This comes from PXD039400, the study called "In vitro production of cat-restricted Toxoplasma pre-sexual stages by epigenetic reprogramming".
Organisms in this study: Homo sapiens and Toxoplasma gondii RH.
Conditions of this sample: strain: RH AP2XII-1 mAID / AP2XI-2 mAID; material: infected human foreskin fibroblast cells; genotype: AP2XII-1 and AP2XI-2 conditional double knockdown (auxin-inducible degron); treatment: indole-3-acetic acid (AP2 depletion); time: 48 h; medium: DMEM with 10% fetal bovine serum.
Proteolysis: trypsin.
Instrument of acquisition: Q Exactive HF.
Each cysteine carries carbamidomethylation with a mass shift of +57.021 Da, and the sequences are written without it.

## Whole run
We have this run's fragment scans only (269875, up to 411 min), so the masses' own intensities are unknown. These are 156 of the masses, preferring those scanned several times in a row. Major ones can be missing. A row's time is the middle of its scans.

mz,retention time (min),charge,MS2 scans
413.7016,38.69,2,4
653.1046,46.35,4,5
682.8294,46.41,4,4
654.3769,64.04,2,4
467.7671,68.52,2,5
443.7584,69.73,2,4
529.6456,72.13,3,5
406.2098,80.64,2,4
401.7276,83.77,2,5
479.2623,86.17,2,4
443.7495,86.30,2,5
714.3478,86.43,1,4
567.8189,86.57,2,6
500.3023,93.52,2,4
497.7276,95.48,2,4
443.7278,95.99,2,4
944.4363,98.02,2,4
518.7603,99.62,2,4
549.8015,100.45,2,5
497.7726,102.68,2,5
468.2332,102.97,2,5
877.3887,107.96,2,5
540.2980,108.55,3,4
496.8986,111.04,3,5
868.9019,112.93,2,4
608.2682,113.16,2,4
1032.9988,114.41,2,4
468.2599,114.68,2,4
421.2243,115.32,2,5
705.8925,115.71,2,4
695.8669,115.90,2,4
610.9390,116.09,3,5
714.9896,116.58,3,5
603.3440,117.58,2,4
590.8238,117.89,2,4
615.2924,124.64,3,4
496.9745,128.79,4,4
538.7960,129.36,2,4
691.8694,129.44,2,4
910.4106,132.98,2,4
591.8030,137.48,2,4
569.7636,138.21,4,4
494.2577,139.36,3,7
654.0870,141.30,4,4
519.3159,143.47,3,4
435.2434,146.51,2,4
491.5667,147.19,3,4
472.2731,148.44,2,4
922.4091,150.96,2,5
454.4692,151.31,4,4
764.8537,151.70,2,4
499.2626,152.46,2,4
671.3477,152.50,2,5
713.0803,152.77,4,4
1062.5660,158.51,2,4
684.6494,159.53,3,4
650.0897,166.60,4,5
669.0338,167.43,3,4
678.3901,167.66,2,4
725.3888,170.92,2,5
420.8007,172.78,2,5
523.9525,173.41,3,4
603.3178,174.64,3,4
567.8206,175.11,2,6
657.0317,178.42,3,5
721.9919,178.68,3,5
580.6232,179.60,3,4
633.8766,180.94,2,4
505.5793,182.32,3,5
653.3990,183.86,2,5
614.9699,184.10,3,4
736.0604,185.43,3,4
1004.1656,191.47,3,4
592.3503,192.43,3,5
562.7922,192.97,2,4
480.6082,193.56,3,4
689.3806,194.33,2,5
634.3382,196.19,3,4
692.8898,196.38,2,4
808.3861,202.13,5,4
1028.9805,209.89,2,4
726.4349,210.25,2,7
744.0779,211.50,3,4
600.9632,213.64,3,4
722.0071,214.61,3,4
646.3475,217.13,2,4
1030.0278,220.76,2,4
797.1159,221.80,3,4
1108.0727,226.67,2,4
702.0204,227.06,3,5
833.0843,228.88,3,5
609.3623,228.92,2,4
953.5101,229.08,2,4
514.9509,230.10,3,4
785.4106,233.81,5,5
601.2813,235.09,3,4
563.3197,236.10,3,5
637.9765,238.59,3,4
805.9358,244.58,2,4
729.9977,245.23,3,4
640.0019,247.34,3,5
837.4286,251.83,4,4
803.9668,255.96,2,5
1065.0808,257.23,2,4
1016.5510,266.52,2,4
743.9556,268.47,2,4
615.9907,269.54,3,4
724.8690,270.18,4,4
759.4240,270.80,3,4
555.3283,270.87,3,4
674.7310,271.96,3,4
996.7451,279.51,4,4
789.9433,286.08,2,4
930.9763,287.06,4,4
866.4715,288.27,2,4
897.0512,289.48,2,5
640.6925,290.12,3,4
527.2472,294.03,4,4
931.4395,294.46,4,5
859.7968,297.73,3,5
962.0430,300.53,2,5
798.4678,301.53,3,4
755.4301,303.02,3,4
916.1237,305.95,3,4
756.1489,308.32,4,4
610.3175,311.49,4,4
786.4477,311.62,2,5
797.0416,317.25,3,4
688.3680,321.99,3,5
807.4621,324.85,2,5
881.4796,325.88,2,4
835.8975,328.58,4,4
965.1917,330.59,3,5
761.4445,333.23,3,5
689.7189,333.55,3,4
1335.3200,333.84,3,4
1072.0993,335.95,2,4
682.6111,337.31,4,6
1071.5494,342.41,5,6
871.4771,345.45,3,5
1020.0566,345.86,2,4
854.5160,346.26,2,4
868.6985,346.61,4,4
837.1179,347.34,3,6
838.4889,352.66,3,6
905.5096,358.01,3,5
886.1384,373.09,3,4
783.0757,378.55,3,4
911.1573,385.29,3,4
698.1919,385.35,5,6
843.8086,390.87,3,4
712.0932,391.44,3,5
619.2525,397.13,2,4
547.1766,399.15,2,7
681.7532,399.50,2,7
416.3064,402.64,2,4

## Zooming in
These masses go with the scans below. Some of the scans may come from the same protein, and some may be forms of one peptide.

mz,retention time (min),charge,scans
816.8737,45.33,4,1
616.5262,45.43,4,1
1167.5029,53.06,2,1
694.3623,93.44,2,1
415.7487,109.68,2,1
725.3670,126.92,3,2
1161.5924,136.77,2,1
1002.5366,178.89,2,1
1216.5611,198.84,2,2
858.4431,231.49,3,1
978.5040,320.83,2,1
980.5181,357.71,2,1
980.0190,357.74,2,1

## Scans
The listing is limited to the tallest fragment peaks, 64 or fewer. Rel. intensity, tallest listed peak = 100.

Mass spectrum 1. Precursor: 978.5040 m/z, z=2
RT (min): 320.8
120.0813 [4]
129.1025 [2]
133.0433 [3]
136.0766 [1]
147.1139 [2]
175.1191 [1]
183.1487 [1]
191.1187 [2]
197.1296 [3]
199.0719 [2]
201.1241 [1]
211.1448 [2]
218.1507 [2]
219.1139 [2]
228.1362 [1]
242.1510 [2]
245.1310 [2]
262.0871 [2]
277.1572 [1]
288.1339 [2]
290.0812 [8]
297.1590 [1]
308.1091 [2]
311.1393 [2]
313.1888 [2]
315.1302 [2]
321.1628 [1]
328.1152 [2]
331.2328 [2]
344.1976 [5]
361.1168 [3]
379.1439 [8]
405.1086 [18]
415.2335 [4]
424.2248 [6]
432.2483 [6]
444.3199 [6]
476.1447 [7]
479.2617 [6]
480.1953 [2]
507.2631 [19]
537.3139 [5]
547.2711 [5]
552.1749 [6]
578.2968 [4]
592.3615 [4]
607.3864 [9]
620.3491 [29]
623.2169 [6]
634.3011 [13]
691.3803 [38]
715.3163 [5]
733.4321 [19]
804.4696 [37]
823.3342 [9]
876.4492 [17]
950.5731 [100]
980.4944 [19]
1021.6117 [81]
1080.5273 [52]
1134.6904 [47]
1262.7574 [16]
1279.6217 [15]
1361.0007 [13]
Leading candidate: AFCEDAQLAPVFYLLAK (confidence 99%)
From: ADA2-A transcriptional co-activator SAGA component (TGRH88_055530, A0A7J6K082, Toxoplasma gondii)
Fragment assignments:
* 147.1139 = y1
* 218.1507 = y2
* 331.2328 = y3
* 444.3199 = y4
* 607.3864 = y5
* 950.5731 = y8
* 1021.6117 = y9
* 1134.6904 = y10
* 1262.7574 = y11
* 219.1139 = b2
* 379.1439 = b3
* 623.2169 = b5
* 129.1025 = y1-H2O
* 201.1241 = y2-NH3
* 191.1187 = a2
* 197.1296 = int. PV
* 242.1510 = int. QL
* 262.0871 = int. CE-CO
* 277.1572 = int. YL
* 290.0812 = int. CE
* 308.1091 = int. FC
* 311.1393 = int. FY
* 313.1888 = int. AQL
* 315.1302 = int. DAQ
* 344.1976 = int. PVF
* 405.1086 = int. CED
* 415.2335 = int. APVF
* 424.2248 = int. FYL
* 476.1447 = int. CEDA
* 507.2631 = int. PVFY
* 552.1749 = int. FCED
* 620.3491 = int. PVFYL
* 733.4321 = int. PVFYLL
* 120.0813 = immonium F
* 133.0433 = immonium C(cam)
* 136.0766 = immonium Y

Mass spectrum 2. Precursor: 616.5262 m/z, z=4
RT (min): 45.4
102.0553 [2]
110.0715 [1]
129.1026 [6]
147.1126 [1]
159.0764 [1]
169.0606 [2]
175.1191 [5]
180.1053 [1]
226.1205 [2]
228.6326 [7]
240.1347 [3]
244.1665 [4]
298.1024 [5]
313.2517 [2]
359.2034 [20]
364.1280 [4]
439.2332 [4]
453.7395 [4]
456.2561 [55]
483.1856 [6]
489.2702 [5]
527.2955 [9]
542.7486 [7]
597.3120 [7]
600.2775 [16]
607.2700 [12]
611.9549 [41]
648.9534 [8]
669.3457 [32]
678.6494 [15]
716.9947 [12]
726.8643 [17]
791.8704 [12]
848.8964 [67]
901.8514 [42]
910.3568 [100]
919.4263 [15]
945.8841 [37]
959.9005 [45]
Leading candidate: EGENAEHDEDDASRPAGGVAPPSR (confidence 90%)
From: ADA2-A transcriptional co-activator SAGA component (TGRH88_055530, A0A7J6K082, Toxoplasma gondii)
Fragment assignments:
* 175.1191 = y1
* 359.2034 = y3
* 180.1053 = y3^2
* 456.2561 = y4
* 228.6326 = y4^2
* 527.2955 = y5
* 669.3457 = y14^2
* 726.8643 = y15^2
* 848.8964 = y17^2
* 611.9549 = y18^3
* 678.6494 = y20^3
* 439.2332 = y4-NH3
* 169.0606 = b2-H2O
* 298.1024 = b3-H2O
* 483.1856 = b5-H2O
* 910.3568 = b18-H2O^2
* 959.9005 = b19-H2O^2
* 102.0553 = a1
* 159.0764 = a2
* 226.1205 = int. PAG
* 110.0715 = immonium H

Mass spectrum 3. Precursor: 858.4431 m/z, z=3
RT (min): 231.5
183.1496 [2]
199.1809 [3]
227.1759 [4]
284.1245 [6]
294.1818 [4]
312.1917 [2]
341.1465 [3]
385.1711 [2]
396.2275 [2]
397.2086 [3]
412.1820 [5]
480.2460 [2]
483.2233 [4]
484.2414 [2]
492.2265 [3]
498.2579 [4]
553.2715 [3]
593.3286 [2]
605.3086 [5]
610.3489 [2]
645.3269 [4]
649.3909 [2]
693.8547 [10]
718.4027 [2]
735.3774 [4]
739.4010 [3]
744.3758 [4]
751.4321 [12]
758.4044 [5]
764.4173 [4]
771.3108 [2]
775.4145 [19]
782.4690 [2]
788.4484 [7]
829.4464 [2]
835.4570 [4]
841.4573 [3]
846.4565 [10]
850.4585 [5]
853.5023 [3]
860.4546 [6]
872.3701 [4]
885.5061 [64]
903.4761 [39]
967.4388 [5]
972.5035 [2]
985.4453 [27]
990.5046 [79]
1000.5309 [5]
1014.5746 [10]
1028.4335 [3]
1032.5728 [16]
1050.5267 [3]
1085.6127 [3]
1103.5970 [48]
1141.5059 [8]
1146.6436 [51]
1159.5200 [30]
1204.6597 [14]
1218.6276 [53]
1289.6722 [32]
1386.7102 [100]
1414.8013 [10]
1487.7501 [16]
Leading candidate: SSPGDKEDETLPITAFPGAGLLTEK (confidence 90%)
From: ADA2-A transcriptional co-activator SAGA component (TGRH88_055530, A0A7J6K082, Toxoplasma gondii)
Fragment assignments:
* 788.4484 = y8
* 885.5061 = y9
* 1032.5728 = y10
* 1103.5970 = y11
* 1204.6597 = y12
* 1414.8013 = y14
* 1159.5200 = b11
* 1014.5746 = y10-H2O
* 1085.6127 = y11-H2O
* 1028.4335 = b10-H2O
* 1141.5059 = b11-H2O
* 294.1818 = int. TLP-H2O
* 312.1917 = int. TLP
* 396.2275 = int. PGAGL
Probably mixed in: QGTAAAAPTLADFILEK (2+), giving y5 649.3909, y6 764.4173, y7 835.4570, y10 1146.6436

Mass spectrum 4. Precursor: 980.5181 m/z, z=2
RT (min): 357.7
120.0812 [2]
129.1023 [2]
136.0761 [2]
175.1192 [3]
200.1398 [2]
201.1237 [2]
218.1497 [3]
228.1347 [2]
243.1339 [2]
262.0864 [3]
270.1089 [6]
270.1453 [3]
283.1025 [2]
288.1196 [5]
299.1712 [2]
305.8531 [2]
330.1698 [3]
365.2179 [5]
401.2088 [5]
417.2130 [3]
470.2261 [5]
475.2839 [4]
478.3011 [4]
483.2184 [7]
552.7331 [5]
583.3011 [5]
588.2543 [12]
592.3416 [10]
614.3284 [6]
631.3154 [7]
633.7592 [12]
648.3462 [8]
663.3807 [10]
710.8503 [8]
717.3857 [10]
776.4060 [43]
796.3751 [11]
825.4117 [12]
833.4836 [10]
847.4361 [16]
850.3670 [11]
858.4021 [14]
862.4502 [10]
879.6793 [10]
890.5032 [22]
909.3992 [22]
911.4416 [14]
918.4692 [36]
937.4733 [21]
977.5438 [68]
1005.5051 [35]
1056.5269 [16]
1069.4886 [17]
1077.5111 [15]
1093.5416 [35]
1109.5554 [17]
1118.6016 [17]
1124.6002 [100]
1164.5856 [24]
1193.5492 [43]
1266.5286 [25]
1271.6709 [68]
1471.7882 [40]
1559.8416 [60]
Leading candidate: ASELSSLFFSGGLANLFAK picked at isotope +1 (confidence 99%)
From: ADA2-A transcriptional co-activator SAGA component (TGRH88_055530, A0A7J6K082, Toxoplasma gondii)
Fragment assignments:
* 218.1497 = y2
* 365.2179 = y3
* 478.3011 = y4
* 592.3416 = y5
* 663.3807 = y6
* 833.4836 = y8
* 890.5032 = y9
* 977.5438 = y10
* 1124.6002 = y11
* 1271.6709 = y12
* 1471.7882 = y14
* 288.1196 = b3
* 401.2088 = b4
* 129.1023 = y1-H2O
* 200.1398 = y2-H2O
* 201.1237 = y2-NH3
* 270.1089 = b3-H2O
* 470.2261 = b5-H2O
* 228.1347 = int. GGL
* 299.1712 = int. LAN
* 120.0812 = immonium F

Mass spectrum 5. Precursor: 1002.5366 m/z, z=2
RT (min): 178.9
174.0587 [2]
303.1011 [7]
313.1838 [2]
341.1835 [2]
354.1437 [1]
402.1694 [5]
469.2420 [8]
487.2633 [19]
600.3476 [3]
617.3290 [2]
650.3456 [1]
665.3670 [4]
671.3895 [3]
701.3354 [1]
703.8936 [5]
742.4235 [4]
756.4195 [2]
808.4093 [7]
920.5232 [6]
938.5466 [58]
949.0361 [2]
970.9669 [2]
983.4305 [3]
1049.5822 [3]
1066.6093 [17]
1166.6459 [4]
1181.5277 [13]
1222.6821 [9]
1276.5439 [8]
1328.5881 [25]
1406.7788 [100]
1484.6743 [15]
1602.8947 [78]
Leading candidate: (ac)-MEVPVPSGVQPVAAIPQSR (confidence 99%)
From: Putative V-ATPase subunit c' proteolipid (TGRH88_015540, A0A7J6KC91, Toxoplasma gondii)
Fragment assignments:
* 487.2633 = y4
* 600.3476 = y5
* 671.3895 = y6
* 742.4235 = y7
* 938.5466 = y9
* 1066.6093 = y10
* 1222.6821 = y12
* 1406.7788 = y14
* 703.8936 = y14^2
* 1602.8947 = y16
* 174.0587 = b1
* 303.1011 = b2
* 402.1694 = b3
* 920.5232 = y9-H2O
* 1049.5822 = y10-NH3
* 341.1835 = int. VPSG
* 469.2420 = int. PSGVQ

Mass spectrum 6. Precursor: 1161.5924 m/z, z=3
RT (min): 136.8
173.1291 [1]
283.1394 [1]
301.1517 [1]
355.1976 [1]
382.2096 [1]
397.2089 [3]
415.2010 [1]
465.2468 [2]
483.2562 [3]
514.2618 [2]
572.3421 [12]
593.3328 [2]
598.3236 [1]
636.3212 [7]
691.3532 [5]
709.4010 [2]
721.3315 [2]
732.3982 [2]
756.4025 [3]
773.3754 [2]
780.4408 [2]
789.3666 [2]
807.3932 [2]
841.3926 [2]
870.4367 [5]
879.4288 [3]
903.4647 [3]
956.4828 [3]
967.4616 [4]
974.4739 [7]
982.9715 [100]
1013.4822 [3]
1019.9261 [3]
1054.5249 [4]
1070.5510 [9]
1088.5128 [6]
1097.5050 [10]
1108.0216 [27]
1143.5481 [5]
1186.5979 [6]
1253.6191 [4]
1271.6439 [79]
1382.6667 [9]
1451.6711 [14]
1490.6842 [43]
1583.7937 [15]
Leading candidate: TVAGATPGIEPVYNTVN(deam)GGVALQPSSGYAHPAVSAK picked at isotope +1 (confidence 55%)
From: ADA2-A transcriptional co-activator SAGA component (TGRH88_055530, A0A7J6K082, Toxoplasma gondii), if the peptide is right
Fragment assignments:
* 572.3421 = y6
* 709.4010 = y7
* 355.1976 = y7^2
* 780.4408 = y8
* 1271.6439 = y13
* 636.3212 = y13^2
* 1583.7937 = y16
* 956.4828 = y20^2
* 598.3236 = b7
* 1253.6191 = y13-H2O
* 1382.6667 = y14-NH3
* 691.3532 = y14-H2O^2
* 1186.5979 = y24-NH3^2
* 382.2096 = b5-H2O
* 483.2562 = b6-H2O
* 173.1291 = a2
* 301.1517 = int. AGAT
* 397.2089 = int. PGIE
* 593.3328 = int. PGIEPV

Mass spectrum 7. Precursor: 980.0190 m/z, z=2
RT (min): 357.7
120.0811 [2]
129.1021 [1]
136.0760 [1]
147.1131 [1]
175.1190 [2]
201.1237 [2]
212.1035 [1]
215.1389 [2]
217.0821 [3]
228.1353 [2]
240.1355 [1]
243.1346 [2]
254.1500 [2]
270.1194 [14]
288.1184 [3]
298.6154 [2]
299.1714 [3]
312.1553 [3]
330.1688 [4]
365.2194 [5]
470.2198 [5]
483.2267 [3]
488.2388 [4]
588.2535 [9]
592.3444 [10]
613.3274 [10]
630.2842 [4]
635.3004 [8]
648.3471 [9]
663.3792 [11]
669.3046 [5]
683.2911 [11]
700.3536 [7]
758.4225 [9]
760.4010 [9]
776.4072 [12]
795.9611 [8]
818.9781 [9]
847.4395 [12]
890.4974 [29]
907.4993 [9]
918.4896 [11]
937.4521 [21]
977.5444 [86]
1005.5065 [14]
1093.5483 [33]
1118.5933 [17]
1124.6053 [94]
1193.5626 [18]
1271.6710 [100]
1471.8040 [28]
Leading candidate: ASELSSLFFSGGLANLFAK (confidence 99%)
From: ADA2-A transcriptional co-activator SAGA component (TGRH88_055530, A0A7J6K082, Toxoplasma gondii)
Fragment assignments:
* 147.1131 = y1
* 365.2194 = y3
* 592.3444 = y5
* 663.3792 = y6
* 890.4974 = y9
* 977.5444 = y10
* 1124.6053 = y11
* 1271.6710 = y12
* 1471.8040 = y14
* 288.1184 = b3
* 488.2388 = b5
* 129.1021 = y1-H2O
* 201.1237 = y2-NH3
* 470.2198 = b5-H2O
* 215.1389 = int. EL-CO
* 217.0821 = int. SE
* 228.1353 = int. NL
* 243.1346 = int. EL
* 299.1714 = int. LAN
* 120.0811 = immonium F

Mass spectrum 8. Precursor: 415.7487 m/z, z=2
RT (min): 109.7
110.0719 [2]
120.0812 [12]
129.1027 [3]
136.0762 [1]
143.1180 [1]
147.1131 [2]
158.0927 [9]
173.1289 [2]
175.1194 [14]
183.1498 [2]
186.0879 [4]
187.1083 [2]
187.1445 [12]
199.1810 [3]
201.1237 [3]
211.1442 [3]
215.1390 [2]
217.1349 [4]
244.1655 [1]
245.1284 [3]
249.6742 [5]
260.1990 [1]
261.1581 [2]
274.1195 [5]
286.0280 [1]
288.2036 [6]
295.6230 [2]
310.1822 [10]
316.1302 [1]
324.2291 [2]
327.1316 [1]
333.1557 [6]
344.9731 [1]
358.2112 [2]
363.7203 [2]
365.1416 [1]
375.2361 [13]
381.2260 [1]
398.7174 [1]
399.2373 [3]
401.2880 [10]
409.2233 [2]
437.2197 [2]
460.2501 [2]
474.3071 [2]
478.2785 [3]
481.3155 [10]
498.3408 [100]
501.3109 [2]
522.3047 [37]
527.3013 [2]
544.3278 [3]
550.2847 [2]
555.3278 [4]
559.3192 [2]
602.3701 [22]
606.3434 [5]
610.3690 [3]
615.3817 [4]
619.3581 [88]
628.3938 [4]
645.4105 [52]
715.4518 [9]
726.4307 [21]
Leading candidate: NAFPLLR (confidence 98%)
From: ADA2-A transcriptional co-activator SAGA component (TGRH88_055530, A0A7J6K082, Toxoplasma gondii)
Fragment assignments:
* 175.1194 = y1
* 288.2036 = y2
* 401.2880 = y3
* 498.3408 = y4
* 249.6742 = y4^2
* 645.4105 = y5
* 186.0879 = b2
* 333.1557 = b3
* 481.3155 = y4-NH3
* 316.1302 = b3-NH3
* 158.0927 = a2
* 183.1498 = int. PL-CO
* 211.1442 = int. PL
* 217.1349 = int. FP-CO
* 245.1284 = int. FP
* 324.2291 = int. PLL
* 358.2112 = int. FPL
* 120.0812 = immonium F

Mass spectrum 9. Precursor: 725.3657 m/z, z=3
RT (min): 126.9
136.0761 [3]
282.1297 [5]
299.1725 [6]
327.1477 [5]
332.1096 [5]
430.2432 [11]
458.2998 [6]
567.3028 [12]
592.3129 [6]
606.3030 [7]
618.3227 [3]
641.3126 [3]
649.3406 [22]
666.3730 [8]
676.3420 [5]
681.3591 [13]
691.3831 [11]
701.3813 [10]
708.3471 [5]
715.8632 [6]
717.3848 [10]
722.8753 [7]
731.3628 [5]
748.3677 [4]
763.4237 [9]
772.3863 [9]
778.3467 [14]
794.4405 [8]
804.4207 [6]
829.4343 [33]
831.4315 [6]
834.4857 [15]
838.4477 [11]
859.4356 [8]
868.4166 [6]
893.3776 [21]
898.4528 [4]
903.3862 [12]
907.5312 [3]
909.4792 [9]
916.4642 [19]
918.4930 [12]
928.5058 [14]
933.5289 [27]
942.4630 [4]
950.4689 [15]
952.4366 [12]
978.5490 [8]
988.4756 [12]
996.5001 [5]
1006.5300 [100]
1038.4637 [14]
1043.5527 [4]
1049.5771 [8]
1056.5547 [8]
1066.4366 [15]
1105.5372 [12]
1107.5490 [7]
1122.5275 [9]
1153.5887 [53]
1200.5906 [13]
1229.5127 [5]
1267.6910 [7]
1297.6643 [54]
Leading candidate: AGPTQGFAFPGSQVYVHPASR (confidence 90%)
From: ADA2-A transcriptional co-activator SAGA component (TGRH88_055530, A0A7J6K082, Toxoplasma gondii)
Fragment assignments:
* 430.2432 = y4
* 567.3028 = y5
* 666.3730 = y6
* 829.4343 = y7
* 928.5058 = y8
* 1056.5547 = y9
* 1297.6643 = y12
* 649.3406 = y12^2
* 722.8753 = y13^2
* 641.3126 = b7-H2O
* 136.0761 = immonium Y

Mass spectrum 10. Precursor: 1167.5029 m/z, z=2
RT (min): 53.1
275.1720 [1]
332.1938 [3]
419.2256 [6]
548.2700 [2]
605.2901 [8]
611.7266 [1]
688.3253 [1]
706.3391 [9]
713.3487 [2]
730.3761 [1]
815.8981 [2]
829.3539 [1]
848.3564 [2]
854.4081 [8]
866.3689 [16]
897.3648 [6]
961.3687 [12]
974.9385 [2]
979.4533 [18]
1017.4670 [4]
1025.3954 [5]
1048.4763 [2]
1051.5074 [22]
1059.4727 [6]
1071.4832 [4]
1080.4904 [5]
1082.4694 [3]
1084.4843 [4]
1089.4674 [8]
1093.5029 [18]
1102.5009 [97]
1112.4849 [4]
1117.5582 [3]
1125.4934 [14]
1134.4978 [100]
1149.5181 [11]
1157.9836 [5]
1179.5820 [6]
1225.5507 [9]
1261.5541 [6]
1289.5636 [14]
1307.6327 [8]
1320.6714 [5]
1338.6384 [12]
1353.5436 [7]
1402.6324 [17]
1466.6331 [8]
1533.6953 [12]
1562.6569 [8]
Leading candidate: no reliable match

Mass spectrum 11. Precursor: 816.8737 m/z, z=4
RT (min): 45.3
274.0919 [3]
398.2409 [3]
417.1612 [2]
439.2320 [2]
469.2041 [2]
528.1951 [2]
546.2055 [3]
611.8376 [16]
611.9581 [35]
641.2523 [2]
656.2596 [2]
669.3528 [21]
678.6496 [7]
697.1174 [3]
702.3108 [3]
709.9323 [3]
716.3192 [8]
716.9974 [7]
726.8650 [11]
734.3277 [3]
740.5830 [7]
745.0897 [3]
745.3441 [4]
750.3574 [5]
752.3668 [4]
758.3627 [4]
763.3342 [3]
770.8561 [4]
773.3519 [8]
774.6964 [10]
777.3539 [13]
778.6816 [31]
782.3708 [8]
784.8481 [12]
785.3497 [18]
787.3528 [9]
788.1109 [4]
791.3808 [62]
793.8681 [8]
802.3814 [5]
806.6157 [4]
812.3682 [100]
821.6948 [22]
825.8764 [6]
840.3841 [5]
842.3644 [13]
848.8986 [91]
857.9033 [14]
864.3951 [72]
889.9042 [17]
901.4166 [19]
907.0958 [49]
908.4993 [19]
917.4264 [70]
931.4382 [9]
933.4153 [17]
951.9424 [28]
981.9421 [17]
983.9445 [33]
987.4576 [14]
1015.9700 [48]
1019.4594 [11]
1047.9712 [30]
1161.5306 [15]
Against scan 2, this peptide measures about 801.39 Da heavier. Shared peaks include scan 2's y14^2, y15^2, y17^2, y18^3 and y20^3.
Leading candidate: TGEEEKKEGENAEHDEDDASRPAGGVAPPSR (confidence 90%)
From: ADA2-A transcriptional co-activator SAGA component (TGRH88_055530, A0A7J6K082, Toxoplasma gondii)
Fragment assignments:
* 908.4993 = y10
* 611.8376 = y13^2
* 669.3528 = y14^2
* 726.8650 = y15^2
* 791.3808 = y16^2
* 848.8986 = y17^2
* 917.4264 = y18^2
* 611.9581 = y18^3
* 981.9421 = y19^2
* 678.6496 = y20^3
* 778.6816 = y23^3
* 821.6948 = y24^3
* 864.3951 = y25^3
* 907.0958 = y26^3
* 745.0897 = y28^4
* 777.3539 = y29^4
* 417.1612 = b4
* 546.2055 = b5
* 931.4382 = b8
* 716.3192 = b13^2
* 784.8481 = b14^2
* 842.3644 = b15^2
* 439.2320 = y4-NH3
* 782.3708 = y16-H2O^2
* 840.3841 = y17-NH3^2
* 528.1951 = b5-H2O
* 812.3682 = precursor-H2O^4
* 745.3441 = y28^4 isotope
* 785.3497 = b14^2 isotope

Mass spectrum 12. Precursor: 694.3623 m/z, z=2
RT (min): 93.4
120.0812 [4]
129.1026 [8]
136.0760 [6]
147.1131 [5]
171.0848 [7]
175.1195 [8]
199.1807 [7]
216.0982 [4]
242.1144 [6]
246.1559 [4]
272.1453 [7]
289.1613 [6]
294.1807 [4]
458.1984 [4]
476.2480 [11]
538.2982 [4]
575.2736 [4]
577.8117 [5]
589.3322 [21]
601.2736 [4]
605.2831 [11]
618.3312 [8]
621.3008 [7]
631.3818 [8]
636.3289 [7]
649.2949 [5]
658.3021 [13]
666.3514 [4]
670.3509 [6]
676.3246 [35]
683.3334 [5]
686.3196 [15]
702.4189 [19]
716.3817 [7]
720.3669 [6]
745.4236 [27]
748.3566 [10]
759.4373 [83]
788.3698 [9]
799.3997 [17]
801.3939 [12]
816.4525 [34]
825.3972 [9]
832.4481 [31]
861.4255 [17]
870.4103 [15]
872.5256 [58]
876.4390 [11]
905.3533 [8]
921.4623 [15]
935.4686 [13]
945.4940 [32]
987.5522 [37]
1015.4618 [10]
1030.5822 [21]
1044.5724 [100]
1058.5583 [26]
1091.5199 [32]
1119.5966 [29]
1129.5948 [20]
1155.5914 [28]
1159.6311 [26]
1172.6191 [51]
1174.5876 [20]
Leading candidate: TNQGDLGLLTEAR (confidence 99%)
From: ADA2-A transcriptional co-activator SAGA component (TGRH88_055530, A0A7J6K082, Toxoplasma gondii)
Fragment assignments:
* 175.1195 = y1
* 246.1559 = y2
* 476.2480 = y4
* 589.3322 = y5
* 702.4189 = y6
* 759.4373 = y7
* 872.5256 = y8
* 987.5522 = y9
* 1044.5724 = y10
* 1172.6191 = y11
* 216.0982 = b2
* 686.3196 = b7
* 799.3997 = b8
* 1155.5914 = y11-NH3
* 577.8117 = y11-H2O^2

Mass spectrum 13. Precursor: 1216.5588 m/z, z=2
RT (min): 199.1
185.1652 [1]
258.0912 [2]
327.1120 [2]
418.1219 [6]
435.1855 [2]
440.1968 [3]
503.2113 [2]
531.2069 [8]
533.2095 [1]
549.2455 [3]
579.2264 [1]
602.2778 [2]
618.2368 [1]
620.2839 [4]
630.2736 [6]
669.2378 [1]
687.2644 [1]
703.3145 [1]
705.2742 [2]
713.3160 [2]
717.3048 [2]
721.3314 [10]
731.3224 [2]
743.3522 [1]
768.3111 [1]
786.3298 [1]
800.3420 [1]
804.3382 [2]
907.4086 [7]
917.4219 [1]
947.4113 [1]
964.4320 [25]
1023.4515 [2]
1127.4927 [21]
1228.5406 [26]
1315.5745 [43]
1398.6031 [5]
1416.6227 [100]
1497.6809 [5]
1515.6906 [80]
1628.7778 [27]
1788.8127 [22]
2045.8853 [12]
Leading candidate: LVSSPCCIVTSTYGWTANMER (confidence 99%)
From: Heat shock protein HSP 90-beta (HSP90AB1, P08238, Homo sapiens)
Fragment assignments:
* 549.2455 = y4
* 620.2839 = y5
* 721.3314 = y6
* 907.4086 = y7
* 964.4320 = y8
* 1127.4927 = y9
* 1228.5406 = y10
* 1315.5745 = y11
* 1416.6227 = y12
* 1515.6906 = y13
* 1628.7778 = y14
* 1788.8127 = y15
* 2045.8853 = y17
* 1023.4515 = y17^2
* 804.3382 = b7
* 917.4219 = b8
* 602.2778 = y5-H2O
* 703.3145 = y6-H2O
* 947.4113 = y8-NH3
* 1398.6031 = y12-H2O
* 1497.6809 = y13-H2O
* 786.3298 = b7-H2O
* 185.1652 = a2
* 258.0912 = int. PC
* 418.1219 = int. PCC
* 531.2069 = int. PCCI
* 630.2736 = int. PCCIV
* 731.3224 = int. PCCIVT

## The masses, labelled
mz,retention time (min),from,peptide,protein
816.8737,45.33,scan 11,TGEEEKKEGENAEHDEDDASRPAGGVAPPSR,ADA2-A transcriptional co-activator SAGA component (A0A7J6K082)
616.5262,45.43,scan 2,EGENAEHDEDDASRPAGGVAPPSR,ADA2-A transcriptional co-activator SAGA component (A0A7J6K082)
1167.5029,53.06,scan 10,unknown,-
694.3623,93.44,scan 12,TNQGDLGLLTEAR,ADA2-A transcriptional co-activator SAGA component (A0A7J6K082)
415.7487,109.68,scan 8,NAFPLLR,ADA2-A transcriptional co-activator SAGA component (A0A7J6K082)
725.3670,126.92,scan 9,AGPTQGFAFPGSQVYVHPASR,ADA2-A transcriptional co-activator SAGA component (A0A7J6K082)
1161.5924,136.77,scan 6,TVAGATPGIEPVYNTVN(deam)GGVALQPSSGYAHPAVSAK picked at isotope +1 (uncertain),"ADA2-A transcriptional co-activator SAGA component (A0A7J6K082), if the peptide is right"
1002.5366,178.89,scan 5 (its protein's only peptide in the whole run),(ac)-MEVPVPSGVQPVAAIPQSR,Putative V-ATPase subunit c' proteolipid (A0A7J6KC91) (rests on one peptide)
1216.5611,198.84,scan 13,LVSSPCCIVTSTYGWTANMER,HSP90AB1
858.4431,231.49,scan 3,SSPGDKEDETLPITAFPGAGLLTEK,ADA2-A transcriptional co-activator SAGA component (A0A7J6K082)
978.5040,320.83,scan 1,AFCEDAQLAPVFYLLAK,ADA2-A transcriptional co-activator SAGA component (A0A7J6K082)
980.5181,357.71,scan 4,ASELSSLFFSGGLANLFAK picked at isotope +1,ADA2-A transcriptional co-activator SAGA component (A0A7J6K082)
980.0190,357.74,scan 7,ASELSSLFFSGGLANLFAK,ADA2-A transcriptional co-activator SAGA component (A0A7J6K082)

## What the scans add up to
- Scans 1, 2, 3, 4, 7, 8, 9, 11 and 12: 8 peptides of ADA2-A transcriptional co-activator SAGA component (TGRH88_055530, A0A7J6K082, Toxoplasma gondii). These scans cover residues 282-302, 590-596, 690-720, 883-901, 1005-1029, 1032-1048 and 1197-1209 of its 1212 residues. Scan 6 may belong here too.